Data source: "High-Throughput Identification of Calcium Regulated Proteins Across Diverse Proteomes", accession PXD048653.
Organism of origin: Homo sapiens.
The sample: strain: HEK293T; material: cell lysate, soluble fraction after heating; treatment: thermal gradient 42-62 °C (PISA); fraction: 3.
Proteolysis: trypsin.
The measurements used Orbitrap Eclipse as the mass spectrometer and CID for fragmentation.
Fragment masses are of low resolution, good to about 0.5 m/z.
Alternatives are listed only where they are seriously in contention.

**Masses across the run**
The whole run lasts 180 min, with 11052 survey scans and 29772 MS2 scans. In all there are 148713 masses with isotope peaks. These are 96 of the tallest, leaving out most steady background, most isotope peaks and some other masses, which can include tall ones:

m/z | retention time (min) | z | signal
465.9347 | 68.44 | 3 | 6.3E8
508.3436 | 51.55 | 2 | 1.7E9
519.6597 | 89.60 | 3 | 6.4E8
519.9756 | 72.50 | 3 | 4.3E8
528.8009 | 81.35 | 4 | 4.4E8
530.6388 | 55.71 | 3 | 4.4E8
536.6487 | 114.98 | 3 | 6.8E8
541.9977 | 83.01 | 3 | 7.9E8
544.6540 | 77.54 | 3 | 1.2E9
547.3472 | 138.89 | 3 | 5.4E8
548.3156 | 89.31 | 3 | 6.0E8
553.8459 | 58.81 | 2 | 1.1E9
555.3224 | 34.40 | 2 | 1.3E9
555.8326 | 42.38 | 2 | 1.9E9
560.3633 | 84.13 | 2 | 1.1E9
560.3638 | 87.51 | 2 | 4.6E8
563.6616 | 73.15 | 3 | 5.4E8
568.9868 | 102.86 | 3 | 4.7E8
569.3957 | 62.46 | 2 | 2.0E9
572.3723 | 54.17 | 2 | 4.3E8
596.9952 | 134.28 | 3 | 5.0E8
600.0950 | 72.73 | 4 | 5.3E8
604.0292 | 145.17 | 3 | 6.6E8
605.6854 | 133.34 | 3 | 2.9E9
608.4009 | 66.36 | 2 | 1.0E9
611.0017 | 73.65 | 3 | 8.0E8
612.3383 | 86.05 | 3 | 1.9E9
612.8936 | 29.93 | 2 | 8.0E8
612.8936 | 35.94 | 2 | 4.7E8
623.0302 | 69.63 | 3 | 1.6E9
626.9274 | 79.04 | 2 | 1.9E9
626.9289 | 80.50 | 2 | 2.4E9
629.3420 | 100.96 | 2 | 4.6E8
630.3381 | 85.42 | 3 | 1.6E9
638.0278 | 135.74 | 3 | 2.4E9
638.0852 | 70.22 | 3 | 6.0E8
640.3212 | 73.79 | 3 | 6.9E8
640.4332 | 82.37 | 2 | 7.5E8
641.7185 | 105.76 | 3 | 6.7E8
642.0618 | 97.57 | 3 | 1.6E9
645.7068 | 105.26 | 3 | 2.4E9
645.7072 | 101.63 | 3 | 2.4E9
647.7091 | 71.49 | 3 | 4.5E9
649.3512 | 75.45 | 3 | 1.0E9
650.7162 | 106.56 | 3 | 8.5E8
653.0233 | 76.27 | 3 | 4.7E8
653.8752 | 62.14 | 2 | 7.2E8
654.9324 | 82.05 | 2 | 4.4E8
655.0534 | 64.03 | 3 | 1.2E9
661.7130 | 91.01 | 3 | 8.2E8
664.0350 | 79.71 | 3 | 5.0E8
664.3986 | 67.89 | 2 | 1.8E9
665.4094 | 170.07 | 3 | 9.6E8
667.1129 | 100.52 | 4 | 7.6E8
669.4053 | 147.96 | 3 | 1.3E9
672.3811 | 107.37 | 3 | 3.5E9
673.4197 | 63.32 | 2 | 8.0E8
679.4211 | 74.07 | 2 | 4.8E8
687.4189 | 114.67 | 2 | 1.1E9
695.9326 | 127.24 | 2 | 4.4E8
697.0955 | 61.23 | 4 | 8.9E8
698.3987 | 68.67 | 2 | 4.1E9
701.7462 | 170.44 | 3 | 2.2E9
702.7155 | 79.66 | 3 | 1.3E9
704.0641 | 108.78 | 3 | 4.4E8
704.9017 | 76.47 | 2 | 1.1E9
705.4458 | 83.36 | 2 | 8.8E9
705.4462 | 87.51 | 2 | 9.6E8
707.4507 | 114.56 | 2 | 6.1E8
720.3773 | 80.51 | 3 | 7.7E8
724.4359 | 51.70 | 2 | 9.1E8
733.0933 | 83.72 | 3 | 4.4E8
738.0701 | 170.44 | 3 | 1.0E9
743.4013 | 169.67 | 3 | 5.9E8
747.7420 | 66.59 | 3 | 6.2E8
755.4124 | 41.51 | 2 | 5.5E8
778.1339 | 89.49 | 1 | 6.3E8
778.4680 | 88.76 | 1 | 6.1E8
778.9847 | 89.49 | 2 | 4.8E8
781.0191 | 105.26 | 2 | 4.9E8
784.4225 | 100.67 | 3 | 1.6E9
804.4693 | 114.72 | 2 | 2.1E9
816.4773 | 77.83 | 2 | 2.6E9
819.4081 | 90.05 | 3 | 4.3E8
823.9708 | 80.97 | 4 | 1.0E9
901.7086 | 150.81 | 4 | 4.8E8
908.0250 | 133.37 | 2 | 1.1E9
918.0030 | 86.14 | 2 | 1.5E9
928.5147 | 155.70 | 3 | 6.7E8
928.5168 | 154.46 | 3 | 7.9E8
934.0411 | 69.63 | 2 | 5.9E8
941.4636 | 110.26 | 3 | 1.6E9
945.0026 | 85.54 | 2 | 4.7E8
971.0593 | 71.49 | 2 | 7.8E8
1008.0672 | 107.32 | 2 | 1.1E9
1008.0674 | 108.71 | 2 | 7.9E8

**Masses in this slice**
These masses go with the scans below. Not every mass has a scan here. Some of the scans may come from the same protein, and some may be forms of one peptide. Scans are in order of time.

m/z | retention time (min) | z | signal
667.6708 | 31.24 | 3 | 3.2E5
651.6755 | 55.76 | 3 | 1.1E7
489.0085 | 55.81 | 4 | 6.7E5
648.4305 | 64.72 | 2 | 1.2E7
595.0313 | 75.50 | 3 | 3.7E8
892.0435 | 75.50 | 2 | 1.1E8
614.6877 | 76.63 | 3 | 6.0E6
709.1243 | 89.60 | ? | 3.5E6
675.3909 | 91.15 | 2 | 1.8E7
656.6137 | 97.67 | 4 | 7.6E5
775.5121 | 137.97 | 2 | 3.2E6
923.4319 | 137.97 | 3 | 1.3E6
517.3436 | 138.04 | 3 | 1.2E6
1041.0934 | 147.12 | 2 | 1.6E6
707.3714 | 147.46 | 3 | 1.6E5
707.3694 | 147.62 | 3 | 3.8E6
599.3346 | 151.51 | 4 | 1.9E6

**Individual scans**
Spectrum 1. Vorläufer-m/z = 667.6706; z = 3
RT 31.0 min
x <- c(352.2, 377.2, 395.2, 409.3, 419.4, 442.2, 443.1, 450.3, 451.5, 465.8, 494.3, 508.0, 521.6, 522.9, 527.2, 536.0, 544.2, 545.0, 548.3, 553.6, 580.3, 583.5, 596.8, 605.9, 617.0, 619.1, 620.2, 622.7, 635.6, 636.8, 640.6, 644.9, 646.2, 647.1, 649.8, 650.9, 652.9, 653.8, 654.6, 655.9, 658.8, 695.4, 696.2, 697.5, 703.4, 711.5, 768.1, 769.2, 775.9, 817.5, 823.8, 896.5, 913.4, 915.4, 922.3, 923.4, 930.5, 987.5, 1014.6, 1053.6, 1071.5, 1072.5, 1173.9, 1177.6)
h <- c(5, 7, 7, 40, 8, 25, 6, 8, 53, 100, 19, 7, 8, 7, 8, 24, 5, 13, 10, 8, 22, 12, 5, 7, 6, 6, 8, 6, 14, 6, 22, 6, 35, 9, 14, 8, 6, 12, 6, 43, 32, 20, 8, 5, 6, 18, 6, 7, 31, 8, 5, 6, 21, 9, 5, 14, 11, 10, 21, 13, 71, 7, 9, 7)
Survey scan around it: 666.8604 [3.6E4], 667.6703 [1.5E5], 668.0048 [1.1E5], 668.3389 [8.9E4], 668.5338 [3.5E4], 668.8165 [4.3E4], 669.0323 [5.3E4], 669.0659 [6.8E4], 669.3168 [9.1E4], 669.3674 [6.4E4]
Peak assignments: 352.2 (b3++); 409.3 (b4++); 442.2 (b1); 443.1 (b1 13C); 451.5 (y1); 465.8 (b5++); 494.3 (b6++); 508.0 (y5++); 536.0 (b7-H2O++); 545.0 (b7++); 580.3 (y2); 649.8 (y8++); 653.8 (b8++); 695.4 (y3); 703.4 (b3); 711.5 (b9++); 775.9 (b10++); 817.5 (b4); 896.5 (y4-NH3); 913.4 (y4); 930.5 (b5); 987.5 (b6); 1014.6 (y5); 1053.6 (y6-H2O); 1071.5 (y6); 1072.5 (y6 13C)
Possible sequences:
1) (+304.21)-HNM(+15.99)NIGTW(+31.99)DEK(+304.21) (90%)
Protein: YTH domain-containing family protein 3 (YTHDF3, Q7Z739)

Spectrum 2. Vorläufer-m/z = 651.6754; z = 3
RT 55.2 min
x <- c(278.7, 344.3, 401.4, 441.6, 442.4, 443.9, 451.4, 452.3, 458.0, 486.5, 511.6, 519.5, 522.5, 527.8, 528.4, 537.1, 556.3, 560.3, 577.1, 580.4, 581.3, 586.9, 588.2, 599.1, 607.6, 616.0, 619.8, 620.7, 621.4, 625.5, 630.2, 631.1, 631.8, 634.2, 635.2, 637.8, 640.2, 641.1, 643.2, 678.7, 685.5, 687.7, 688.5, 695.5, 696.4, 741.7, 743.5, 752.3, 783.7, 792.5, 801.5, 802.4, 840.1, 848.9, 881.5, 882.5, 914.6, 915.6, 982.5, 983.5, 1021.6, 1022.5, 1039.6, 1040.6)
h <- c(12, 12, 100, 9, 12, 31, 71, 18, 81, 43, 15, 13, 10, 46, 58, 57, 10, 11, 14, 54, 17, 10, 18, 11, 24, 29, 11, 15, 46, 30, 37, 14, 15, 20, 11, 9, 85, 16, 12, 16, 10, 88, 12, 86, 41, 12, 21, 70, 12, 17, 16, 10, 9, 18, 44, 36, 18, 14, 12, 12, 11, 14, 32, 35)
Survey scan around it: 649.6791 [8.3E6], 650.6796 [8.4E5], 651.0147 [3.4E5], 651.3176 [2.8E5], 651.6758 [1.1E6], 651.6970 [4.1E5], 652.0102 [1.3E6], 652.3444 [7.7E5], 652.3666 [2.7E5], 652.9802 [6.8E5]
Compared with scan 1, the neutral mass is about 47.99 Da lighter. The peaks in common include that scan's b1, y1, y2 and y3. Moved by the same mass, divided by the ion's charge: scan 1's b8++ to 630.2, b9++ to 687.7, b10++ to 752.3.
Peak assignments: 278.7 (b2++); 344.3 (b3++); 401.4 (b4++); 442.4 (b1); 451.4 (y1); 452.3 (y1 13C); 458.0 (b5++); 486.5 (b6++); 528.4 (a2); 537.1 (b7++); 556.3 (b2); 577.1 (y7++); 580.4 (y2); 581.3 (y2 13C); 630.2 (b8++); 634.2 (y8++); 687.7 (b9++); 695.5 (y3); 696.4 (y3 13C); 752.3 (b10++); 801.5 (b4); 802.4 (b4 13C); 881.5 (y4); 914.6 (b5); 915.6 (b5 13C); 982.5 (y5); 1022.5 (y6-NH3); 1039.6 (y6)
Possible sequences:
1) (+304.21)-HNMNIGTWDEK(+304.21) (99%)
Protein: YTH domain-containing family protein 3 (YTHDF3, Q7Z739)

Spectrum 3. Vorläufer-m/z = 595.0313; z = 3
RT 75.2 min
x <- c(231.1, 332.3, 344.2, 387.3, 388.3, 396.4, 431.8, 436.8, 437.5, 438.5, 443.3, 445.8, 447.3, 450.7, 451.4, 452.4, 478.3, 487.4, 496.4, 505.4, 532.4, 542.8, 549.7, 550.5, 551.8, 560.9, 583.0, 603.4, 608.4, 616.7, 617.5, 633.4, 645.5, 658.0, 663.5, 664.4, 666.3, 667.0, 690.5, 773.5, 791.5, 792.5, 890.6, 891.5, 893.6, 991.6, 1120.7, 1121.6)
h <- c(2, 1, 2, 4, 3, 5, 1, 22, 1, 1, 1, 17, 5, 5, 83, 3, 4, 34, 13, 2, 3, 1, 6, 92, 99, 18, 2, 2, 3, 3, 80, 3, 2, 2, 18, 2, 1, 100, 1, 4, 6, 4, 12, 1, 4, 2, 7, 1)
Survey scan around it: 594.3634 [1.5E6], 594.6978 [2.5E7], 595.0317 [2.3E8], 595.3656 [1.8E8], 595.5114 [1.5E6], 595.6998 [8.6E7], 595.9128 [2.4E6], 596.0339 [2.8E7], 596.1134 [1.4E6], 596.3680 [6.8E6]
Peak assignments: 451.4 (y1); 532.4 (y2-H2O); 550.5 (y2); 551.8 (b7-H2O++); 560.9 (b7++); 608.4 (b8-H2O++); 617.5 (b8++); 663.5 (y3); 664.4 (y3 13C); 1120.7 (b7)
Possible sequences:
1) (+304.21)-FPLIQGC(+57.02)LVK(+304.21) (99%)
Protein: Isoform 4 of Serine protease HTRA2, mitochondrial (HTRA2, O43464-4)

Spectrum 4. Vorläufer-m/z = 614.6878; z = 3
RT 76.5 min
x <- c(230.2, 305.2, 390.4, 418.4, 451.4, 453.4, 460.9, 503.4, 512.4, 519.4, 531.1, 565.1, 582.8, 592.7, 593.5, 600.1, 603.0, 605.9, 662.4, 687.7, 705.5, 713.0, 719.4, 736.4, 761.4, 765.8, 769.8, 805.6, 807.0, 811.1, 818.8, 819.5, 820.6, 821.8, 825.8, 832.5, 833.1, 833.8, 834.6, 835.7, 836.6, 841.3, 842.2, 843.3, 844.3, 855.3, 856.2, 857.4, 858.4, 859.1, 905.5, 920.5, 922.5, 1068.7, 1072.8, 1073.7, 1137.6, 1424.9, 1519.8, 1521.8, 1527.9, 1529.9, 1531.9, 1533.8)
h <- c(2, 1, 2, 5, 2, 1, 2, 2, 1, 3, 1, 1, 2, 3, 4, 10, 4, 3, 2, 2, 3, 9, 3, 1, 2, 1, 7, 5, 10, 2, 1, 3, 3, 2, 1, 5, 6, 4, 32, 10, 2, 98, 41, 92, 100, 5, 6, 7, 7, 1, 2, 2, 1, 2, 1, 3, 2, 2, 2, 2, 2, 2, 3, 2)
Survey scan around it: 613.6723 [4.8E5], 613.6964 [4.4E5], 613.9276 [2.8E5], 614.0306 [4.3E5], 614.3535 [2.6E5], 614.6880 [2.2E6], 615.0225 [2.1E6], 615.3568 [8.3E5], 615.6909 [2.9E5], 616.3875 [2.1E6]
Peak assignments: 418.4 (b1); 519.4 (b2); 662.4 (y7++); 705.5 (b3); 713.0 (y8++); 719.4 (y3-NH3); 819.5 (b4); 834.6 (b8++); 920.5 (b5); 1137.6 (y6); 1424.9 (y8)
Possible sequences:
1) (+304.21)-ITWNTWK(+304.21)ER (90%)
Protein: NIF3-like protein 1 (NIF3L1, Q9GZT8)

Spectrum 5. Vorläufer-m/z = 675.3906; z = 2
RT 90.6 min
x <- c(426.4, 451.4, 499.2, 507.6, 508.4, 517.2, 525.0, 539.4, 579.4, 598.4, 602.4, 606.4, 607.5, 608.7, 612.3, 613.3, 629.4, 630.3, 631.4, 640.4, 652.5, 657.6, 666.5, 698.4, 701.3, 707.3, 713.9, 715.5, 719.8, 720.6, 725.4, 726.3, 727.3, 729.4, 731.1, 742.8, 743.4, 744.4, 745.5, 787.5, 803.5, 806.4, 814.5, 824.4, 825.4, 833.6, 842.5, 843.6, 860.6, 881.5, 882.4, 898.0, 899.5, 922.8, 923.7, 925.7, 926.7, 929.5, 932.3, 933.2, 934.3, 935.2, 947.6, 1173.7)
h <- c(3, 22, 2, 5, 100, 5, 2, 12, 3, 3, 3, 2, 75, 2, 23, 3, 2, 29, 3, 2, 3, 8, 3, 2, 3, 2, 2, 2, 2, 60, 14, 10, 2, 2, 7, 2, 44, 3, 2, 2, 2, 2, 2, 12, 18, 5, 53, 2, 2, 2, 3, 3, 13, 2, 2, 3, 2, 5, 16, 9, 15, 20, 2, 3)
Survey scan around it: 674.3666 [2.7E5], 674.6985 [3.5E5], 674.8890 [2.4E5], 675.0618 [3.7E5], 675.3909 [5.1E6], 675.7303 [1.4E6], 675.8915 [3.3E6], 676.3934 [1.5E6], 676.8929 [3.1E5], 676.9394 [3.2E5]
Peak assignments: 451.4 (y1); 499.2 (b4-H2O); 508.4 (y2); 517.2 (b4); 525.0 (y7++); 602.4 (a5); 607.5 (y3); 612.3 (b5-H2O); 630.3 (b5); 631.4 (b5 13C); 666.5 (precursor-H2O++); 720.6 (y4); 725.4 (b6-H2O); 743.4 (b6); 744.4 (b6 13C); 814.5 (a7); 824.4 (b7-H2O); 825.4 (b7-NH3); 833.6 (y5); 842.5 (b7); 843.6 (b7 13C); 881.5 (b8-H2O); 882.4 (b8-NH3); 899.5 (b8)
Possible sequences:
1) DWNTLIVGK(+304.21) (99%)
Protein: Protein arginine N-methyltransferase 5 (PRMT5, O14744)

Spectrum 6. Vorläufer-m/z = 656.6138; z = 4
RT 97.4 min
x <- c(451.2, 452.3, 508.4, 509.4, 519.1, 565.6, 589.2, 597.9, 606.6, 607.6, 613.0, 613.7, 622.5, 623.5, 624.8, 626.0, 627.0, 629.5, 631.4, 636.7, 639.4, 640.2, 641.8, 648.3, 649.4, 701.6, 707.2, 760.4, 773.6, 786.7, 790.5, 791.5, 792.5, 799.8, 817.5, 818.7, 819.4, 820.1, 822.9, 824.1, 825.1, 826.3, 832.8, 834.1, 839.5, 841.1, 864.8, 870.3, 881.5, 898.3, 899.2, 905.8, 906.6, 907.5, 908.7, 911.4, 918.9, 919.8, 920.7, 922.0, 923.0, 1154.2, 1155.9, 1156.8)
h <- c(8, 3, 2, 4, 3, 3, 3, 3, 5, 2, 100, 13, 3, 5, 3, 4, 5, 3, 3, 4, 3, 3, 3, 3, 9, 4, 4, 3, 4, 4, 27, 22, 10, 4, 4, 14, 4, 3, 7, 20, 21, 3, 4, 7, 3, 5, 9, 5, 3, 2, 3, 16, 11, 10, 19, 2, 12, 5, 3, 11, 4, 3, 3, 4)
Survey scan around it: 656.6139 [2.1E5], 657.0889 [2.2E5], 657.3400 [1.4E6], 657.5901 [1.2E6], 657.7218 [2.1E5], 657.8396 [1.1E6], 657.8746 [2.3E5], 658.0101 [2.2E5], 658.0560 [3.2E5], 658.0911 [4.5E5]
Peak assignments: 451.2 (y1); 613.0 (b16+++); 760.4 (y12++); 881.5 (y15++); 918.9 (b16++); 922.0 (y16-H2O++)
Possible sequences:
1) (+304.21)-FLPTVGGQLGTAGQGFSYSK(+304.21) (90%)
Protein: Myozenin-1 (MYOZ1, Q9NP98)

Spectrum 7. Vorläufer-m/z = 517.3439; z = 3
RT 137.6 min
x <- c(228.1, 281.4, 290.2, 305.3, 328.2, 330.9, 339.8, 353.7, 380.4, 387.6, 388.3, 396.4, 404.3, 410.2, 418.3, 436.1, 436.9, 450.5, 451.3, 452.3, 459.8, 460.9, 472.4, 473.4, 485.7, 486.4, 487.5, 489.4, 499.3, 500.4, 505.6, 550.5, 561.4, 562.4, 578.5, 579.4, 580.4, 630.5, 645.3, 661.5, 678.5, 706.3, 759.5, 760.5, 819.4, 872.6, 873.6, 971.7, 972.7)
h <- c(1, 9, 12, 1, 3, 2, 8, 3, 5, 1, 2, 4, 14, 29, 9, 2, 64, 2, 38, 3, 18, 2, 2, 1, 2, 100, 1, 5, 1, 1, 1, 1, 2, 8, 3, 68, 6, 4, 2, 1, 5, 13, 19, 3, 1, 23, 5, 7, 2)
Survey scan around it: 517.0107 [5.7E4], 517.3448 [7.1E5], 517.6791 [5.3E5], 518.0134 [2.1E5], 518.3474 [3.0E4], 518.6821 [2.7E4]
Peak assignments: 290.2 (y2++); 339.8 (y3++); 380.4 (b4++); 396.4 (y4++); 418.3 (b1); 436.9 (b5++); 451.3 (y1); 452.3 (y1 13C); 486.4 (b6++); 561.4 (y2-H2O); 562.4 (y2-NH3); 579.4 (y2); 580.4 (y2 13C); 630.5 (b3); 678.5 (y3); 759.5 (b4); 760.5 (b4 13C); 872.6 (b5); 873.6 (b5 13C); 971.7 (b6); 972.7 (b6 13C)
Possible sequences:
1) (+304.21)-LLVELVQK(+304.21) (99%)
Protein: DnaJ homolog subfamily C member 1 (DNAJC1, Q96KC8)

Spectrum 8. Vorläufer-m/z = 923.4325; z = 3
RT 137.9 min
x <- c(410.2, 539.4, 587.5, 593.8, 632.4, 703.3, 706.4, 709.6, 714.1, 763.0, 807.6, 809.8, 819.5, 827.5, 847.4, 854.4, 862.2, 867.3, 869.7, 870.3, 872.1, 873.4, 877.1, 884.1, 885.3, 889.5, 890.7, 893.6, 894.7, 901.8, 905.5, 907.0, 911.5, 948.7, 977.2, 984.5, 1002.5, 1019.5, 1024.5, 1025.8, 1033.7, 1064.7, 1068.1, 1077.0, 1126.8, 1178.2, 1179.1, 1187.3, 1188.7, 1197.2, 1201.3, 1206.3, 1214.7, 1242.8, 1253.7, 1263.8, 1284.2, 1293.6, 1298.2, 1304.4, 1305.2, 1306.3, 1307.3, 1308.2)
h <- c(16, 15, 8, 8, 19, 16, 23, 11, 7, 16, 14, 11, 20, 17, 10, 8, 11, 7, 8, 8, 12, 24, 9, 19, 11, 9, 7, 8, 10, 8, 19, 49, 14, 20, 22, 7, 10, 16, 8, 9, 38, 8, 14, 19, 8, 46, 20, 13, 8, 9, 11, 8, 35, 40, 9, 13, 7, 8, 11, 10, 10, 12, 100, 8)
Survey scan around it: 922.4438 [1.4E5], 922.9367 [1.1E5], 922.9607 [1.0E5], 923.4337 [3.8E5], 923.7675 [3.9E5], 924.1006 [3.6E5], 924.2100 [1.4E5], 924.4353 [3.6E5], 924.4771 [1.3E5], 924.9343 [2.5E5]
Peak assignments: 703.3 (y6); 709.6 (b3); 763.0 (b11++); 827.5 (b12++); 873.4 (y8); 884.1 (b13++); 893.6 (b5-H2O); 911.5 (b5); 948.7 (b14++); 977.2 (b15++); 984.5 (y9-H2O); 1002.5 (y9); 1024.5 (b6); 1033.7 (b16++); 1068.1 (b17-H2O++); 1077.0 (b17++); 1178.2 (b19++); 1197.2 (y21++); 1242.8 (b20++); 1253.7 (b9); 1298.2 (b21-H2O++); 1307.3 (b21++)
Possible sequences:
1) (+304.21)-AFWMAIGGDRDEIEGLSSDEEH (99%)
Protein: Alpha- and gamma-adaptin-binding protein p34 (AAGAB, Q6PD74)

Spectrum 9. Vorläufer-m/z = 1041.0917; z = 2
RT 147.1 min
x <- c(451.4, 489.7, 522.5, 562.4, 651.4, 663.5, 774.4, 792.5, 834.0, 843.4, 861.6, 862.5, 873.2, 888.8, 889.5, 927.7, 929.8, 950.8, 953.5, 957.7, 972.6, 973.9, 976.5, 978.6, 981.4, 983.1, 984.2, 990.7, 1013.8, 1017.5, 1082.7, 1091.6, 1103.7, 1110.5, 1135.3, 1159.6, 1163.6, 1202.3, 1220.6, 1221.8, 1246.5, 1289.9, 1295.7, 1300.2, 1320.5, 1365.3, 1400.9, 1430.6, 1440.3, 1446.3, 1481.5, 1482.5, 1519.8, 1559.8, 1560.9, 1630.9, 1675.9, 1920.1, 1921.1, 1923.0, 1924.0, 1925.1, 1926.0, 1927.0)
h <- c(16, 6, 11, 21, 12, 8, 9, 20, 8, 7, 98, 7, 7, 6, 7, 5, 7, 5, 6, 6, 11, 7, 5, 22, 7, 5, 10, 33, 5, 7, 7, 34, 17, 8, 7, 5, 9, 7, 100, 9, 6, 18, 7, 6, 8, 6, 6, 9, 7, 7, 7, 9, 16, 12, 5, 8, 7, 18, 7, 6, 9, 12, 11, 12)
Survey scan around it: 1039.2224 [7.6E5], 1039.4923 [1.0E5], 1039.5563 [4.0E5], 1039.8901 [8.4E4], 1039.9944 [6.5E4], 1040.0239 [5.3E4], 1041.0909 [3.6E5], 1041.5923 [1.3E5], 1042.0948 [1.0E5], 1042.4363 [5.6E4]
Peak assignments: 451.4 (y1); 522.5 (y2); 562.4 (b3); 651.4 (y3); 663.5 (b4); 774.4 (b5-H2O); 792.5 (b5); 861.6 (y5); 862.5 (y5 13C); 972.6 (y6-H2O); 978.6 (b6); 990.7 (y6); 1091.6 (b7); 1103.7 (y7); 1220.6 (b8); 1221.8 (b8 13C); 1289.9 (y8); 1400.9 (y9-H2O); 1519.8 (y10); 1559.8 (b11); 1560.9 (b11 13C); 1630.9 (b12); 1675.9 (y12)
Possible sequences:
1) (+304.21)-TGVTEWLEPLEAK(+304.21) (99%)
Protein: Protein zwilch homolog (ZWILCH, Q9H900)

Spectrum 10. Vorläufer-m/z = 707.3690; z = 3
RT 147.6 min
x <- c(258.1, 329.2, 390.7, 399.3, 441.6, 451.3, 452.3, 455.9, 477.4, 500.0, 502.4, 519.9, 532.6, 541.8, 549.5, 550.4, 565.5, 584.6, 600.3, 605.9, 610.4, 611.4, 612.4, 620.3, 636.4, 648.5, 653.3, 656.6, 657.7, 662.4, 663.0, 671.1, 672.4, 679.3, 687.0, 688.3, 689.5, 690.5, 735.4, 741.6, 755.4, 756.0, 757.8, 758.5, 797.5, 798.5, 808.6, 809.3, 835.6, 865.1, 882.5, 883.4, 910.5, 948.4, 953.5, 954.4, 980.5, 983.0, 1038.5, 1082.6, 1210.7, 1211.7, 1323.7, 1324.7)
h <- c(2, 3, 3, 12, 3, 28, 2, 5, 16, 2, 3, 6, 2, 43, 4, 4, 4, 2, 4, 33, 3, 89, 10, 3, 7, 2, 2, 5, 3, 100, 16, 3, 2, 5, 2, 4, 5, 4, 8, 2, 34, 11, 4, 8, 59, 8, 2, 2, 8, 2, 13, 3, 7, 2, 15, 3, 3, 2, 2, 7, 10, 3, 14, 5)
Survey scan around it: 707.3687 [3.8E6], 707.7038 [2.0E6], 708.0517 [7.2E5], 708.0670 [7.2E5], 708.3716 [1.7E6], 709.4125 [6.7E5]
Peak assignments: 399.3 (y3++); 451.3 (y1); 452.3 (y1 13C); 455.9 (y4++); 477.4 (b6++); 519.9 (y5++); 541.8 (b7++); 584.6 (y6++); 605.9 (b8++); 611.4 (y2); 612.4 (y2 13C); 653.3 (b9-H2O++); 662.4 (b9++); 735.4 (b4); 755.4 (b10++); 797.5 (y3); 835.6 (b11++); 865.1 (y11++); 882.5 (b5); 883.4 (b5 13C); 910.5 (y4); 953.5 (b6); 954.4 (b6 13C); 1038.5 (y5); 1082.6 (b7); 1210.7 (b8); 1211.7 (b8 13C); 1323.7 (b9); 1324.7 (b9 13C)
Possible sequences:
1) (+304.21)-SDLDFAEQLWC(+57.02)K(+304.21) (99%)
Protein: Protein zwilch homolog (ZWILCH, Q9H900)

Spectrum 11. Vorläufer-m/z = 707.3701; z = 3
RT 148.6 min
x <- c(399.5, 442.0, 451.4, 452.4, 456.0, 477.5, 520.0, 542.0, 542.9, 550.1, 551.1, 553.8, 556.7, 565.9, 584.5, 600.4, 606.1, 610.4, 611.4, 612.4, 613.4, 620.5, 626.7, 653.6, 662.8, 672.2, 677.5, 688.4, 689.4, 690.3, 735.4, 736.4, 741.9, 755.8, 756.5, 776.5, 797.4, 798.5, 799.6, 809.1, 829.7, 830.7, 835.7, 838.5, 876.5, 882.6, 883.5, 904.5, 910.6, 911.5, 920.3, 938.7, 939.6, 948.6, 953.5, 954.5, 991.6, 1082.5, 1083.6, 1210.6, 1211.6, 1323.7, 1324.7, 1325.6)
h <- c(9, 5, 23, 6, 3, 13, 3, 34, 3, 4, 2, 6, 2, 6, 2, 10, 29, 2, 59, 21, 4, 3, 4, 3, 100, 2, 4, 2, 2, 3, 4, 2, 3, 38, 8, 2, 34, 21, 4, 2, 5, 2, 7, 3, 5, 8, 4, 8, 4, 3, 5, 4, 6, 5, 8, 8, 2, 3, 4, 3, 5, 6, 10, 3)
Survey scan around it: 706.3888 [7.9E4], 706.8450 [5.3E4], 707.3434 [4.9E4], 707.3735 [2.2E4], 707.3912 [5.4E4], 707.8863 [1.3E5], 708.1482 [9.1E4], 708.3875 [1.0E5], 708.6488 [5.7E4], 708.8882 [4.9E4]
Same precursor as scan 10. Recurring here: that scan's b9++, b10++, y1, y2, y3, y3++, y4 and y6++.
Peak assignments: 399.5 (y3++); 451.4 (y1); 452.4 (y1 13C); 477.5 (b6++); 542.0 (b7++); 584.5 (y6++); 606.1 (b8++); 611.4 (y2); 612.4 (y2 13C); 662.8 (b9++); 735.4 (b4); 736.4 (b4 13C); 755.8 (b10++); 797.4 (y3); 798.5 (y3 13C); 882.6 (b5); 883.5 (b5 13C); 910.6 (y4); 911.5 (y4 13C); 953.5 (b6); 1082.5 (b7); 1210.6 (b8); 1323.7 (b9)
Possible sequences:
1) (+304.21)-SDLDFAEQLWC(+57.02)K(+304.21) (99%)
Protein: Protein zwilch homolog (ZWILCH, Q9H900)

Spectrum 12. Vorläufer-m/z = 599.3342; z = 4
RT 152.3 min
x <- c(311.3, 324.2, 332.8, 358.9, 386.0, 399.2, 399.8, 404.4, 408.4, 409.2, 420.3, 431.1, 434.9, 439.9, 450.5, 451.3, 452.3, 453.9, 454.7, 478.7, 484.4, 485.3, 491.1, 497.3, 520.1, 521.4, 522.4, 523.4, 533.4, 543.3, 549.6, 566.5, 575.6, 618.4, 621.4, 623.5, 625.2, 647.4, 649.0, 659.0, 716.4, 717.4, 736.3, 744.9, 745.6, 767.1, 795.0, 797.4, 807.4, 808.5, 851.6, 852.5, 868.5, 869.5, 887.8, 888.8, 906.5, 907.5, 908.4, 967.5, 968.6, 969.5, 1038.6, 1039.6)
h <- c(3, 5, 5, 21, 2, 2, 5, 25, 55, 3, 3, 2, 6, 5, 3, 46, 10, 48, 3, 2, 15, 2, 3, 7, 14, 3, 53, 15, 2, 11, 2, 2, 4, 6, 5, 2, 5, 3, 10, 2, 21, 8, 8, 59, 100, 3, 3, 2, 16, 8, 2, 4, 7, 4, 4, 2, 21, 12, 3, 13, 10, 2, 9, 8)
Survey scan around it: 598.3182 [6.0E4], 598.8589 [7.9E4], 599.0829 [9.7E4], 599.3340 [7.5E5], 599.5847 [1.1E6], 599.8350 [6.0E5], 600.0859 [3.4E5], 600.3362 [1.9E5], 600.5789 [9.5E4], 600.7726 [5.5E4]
Peak assignments: 404.4 (b4++); 420.3 (b1); 451.3 (y1); 452.3 (y1 13C); 453.9 (b5++); 522.4 (y2); 523.4 (y2 13C); 533.4 (b2); 575.6 (y9++); 621.4 (y3); 647.4 (b3); 659.0 (b9++); 716.4 (b10++); 744.9 (y12++); 767.1 (b11++); 807.4 (b4); 808.5 (b4 13C); 906.5 (b5); 907.5 (b5 13C)
Possible sequences:
1) (+304.21)-DLNC(+57.02)VPEIADTLGAVAK(+304.21) (99%)
Protein: Protein arginine N-methyltransferase 5 (PRMT5, O14744)

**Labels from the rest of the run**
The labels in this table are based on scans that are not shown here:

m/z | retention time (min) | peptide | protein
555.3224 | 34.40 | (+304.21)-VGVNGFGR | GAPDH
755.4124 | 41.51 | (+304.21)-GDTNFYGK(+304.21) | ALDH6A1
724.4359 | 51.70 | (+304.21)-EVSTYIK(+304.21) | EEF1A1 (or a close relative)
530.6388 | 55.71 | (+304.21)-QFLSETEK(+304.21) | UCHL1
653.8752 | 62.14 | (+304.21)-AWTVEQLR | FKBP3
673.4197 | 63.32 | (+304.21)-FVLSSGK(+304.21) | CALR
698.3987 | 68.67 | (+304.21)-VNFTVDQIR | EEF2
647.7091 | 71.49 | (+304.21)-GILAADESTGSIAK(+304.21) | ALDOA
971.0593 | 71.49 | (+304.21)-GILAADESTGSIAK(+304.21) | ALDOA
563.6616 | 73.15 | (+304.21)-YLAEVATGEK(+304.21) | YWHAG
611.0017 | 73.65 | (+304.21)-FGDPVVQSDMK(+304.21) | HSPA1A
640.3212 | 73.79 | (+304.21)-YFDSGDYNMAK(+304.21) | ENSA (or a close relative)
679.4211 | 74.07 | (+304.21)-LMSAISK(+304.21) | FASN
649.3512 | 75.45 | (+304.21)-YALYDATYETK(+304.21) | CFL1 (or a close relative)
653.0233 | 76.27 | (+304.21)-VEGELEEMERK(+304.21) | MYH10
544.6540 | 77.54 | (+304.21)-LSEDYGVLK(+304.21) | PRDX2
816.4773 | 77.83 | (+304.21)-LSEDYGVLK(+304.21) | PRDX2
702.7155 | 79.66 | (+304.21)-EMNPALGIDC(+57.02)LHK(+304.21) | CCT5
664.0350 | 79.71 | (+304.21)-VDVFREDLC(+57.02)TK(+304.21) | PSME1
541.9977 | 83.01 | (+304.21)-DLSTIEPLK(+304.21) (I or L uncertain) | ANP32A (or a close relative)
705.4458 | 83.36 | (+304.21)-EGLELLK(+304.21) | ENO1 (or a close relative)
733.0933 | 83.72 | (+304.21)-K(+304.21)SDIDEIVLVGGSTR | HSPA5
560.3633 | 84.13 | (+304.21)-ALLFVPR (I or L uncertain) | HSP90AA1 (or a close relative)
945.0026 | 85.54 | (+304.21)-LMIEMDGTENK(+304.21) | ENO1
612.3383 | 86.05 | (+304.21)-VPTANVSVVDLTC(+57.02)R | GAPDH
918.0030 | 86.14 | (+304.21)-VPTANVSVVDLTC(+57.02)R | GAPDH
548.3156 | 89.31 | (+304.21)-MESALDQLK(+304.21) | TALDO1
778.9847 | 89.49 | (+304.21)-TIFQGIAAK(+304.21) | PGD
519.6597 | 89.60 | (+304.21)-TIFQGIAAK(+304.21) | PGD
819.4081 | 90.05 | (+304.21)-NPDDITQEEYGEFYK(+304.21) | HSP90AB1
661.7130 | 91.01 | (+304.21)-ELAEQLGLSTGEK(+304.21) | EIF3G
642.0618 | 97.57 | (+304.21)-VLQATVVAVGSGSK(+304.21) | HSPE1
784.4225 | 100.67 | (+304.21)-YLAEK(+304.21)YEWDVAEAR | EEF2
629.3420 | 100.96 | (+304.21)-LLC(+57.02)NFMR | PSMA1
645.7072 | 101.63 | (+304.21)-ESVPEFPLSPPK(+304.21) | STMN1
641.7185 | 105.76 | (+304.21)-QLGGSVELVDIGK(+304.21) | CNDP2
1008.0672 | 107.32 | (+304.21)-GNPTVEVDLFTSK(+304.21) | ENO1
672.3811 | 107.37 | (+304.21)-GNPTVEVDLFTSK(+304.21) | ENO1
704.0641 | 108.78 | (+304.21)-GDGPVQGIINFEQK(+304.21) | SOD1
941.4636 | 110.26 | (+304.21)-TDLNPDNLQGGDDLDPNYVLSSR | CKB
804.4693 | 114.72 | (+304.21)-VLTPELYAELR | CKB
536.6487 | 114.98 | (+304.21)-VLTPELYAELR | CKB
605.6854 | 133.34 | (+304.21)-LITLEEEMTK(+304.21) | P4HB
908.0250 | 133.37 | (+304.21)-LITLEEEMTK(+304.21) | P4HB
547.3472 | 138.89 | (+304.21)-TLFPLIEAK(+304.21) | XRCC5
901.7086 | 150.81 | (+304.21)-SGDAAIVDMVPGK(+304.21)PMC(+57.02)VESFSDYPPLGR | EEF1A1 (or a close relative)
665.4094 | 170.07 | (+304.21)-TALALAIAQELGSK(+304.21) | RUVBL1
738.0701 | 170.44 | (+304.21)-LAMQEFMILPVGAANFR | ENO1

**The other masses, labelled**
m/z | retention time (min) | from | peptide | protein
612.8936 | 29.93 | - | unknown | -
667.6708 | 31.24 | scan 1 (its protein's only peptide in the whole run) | (+304.21)-HNM(+15.99)NIGTW(+31.99)DEK(+304.21) | YTHDF3 (rests on one peptide)
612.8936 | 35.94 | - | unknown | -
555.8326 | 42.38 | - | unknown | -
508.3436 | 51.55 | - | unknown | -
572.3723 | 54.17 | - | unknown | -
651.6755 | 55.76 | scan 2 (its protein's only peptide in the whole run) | (+304.21)-HNMNIGTWDEK(+304.21) | YTHDF3 (rests on one peptide)
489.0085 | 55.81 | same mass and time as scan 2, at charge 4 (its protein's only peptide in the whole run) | (+304.21)-HNMNIGTWDEK(+304.21) | YTHDF3 (rests on one peptide)
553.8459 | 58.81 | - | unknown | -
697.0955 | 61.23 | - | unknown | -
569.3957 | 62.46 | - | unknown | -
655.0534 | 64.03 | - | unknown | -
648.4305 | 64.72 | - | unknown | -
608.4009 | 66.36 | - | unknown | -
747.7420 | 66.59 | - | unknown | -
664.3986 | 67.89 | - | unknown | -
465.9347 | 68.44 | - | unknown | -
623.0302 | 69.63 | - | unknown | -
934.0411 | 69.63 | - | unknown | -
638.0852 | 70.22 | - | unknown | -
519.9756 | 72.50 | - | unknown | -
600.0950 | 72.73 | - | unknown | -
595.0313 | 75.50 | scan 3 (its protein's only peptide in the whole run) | (+304.21)-FPLIQGC(+57.02)LVK(+304.21) | HTRA2 (rests on one peptide)
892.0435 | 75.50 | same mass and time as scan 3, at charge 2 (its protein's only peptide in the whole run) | (+304.21)-FPLIQGC(+57.02)LVK(+304.21) | HTRA2 (rests on one peptide)
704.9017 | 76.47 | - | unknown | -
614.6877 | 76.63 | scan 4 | (+304.21)-ITWNTWK(+304.21)ER | NIF3L1
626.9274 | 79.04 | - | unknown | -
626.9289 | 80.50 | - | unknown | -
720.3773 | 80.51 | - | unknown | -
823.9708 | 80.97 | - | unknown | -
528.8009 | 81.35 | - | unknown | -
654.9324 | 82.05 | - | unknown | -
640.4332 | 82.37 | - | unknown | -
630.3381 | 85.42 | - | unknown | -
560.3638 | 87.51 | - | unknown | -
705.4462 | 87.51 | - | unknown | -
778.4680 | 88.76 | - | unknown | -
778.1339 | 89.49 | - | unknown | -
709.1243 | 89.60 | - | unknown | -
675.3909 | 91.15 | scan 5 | DWNTLIVGK(+304.21) | PRMT5
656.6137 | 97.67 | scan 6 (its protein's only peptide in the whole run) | (+304.21)-FLPTVGGQLGTAGQGFSYSK(+304.21) | MYOZ1 (rests on one peptide)
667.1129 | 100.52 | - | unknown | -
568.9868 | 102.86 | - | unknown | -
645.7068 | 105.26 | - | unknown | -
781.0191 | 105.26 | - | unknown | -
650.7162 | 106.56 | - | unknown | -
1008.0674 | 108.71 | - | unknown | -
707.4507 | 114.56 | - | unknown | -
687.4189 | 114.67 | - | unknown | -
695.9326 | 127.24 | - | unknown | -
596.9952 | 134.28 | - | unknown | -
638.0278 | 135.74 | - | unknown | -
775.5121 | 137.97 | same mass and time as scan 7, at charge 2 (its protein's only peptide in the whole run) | (+304.21)-LLVELVQK(+304.21) | DNAJC1 (rests on one peptide)
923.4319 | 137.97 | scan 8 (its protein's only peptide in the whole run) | (+304.21)-AFWMAIGGDRDEIEGLSSDEEH | AAGAB (rests on one peptide)
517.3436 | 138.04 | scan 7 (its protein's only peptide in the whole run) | (+304.21)-LLVELVQK(+304.21) | DNAJC1 (rests on one peptide)
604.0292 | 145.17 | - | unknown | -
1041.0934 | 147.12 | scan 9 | (+304.21)-TGVTEWLEPLEAK(+304.21) | ZWILCH
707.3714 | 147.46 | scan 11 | (+304.21)-SDLDFAEQLWC(+57.02)K(+304.21) | ZWILCH
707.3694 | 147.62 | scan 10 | (+304.21)-SDLDFAEQLWC(+57.02)K(+304.21) | ZWILCH
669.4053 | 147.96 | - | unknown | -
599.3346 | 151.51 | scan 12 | (+304.21)-DLNC(+57.02)VPEIADTLGAVAK(+304.21) | PRMT5
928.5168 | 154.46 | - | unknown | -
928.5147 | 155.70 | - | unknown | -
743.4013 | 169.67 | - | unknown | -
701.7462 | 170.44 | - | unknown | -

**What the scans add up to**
- Scans 5 and 12: 2 peptides of Protein arginine N-methyltransferase 5 (PRMT5, O14744). These scans cover residues 19-35 and 77-85 of its 637 residues.
- Scans 9, 10 and 11: 2 peptides of Protein zwilch homolog (ZWILCH, Q9H900). These scans cover residues 281-293 and 344-355 of its 591 residues.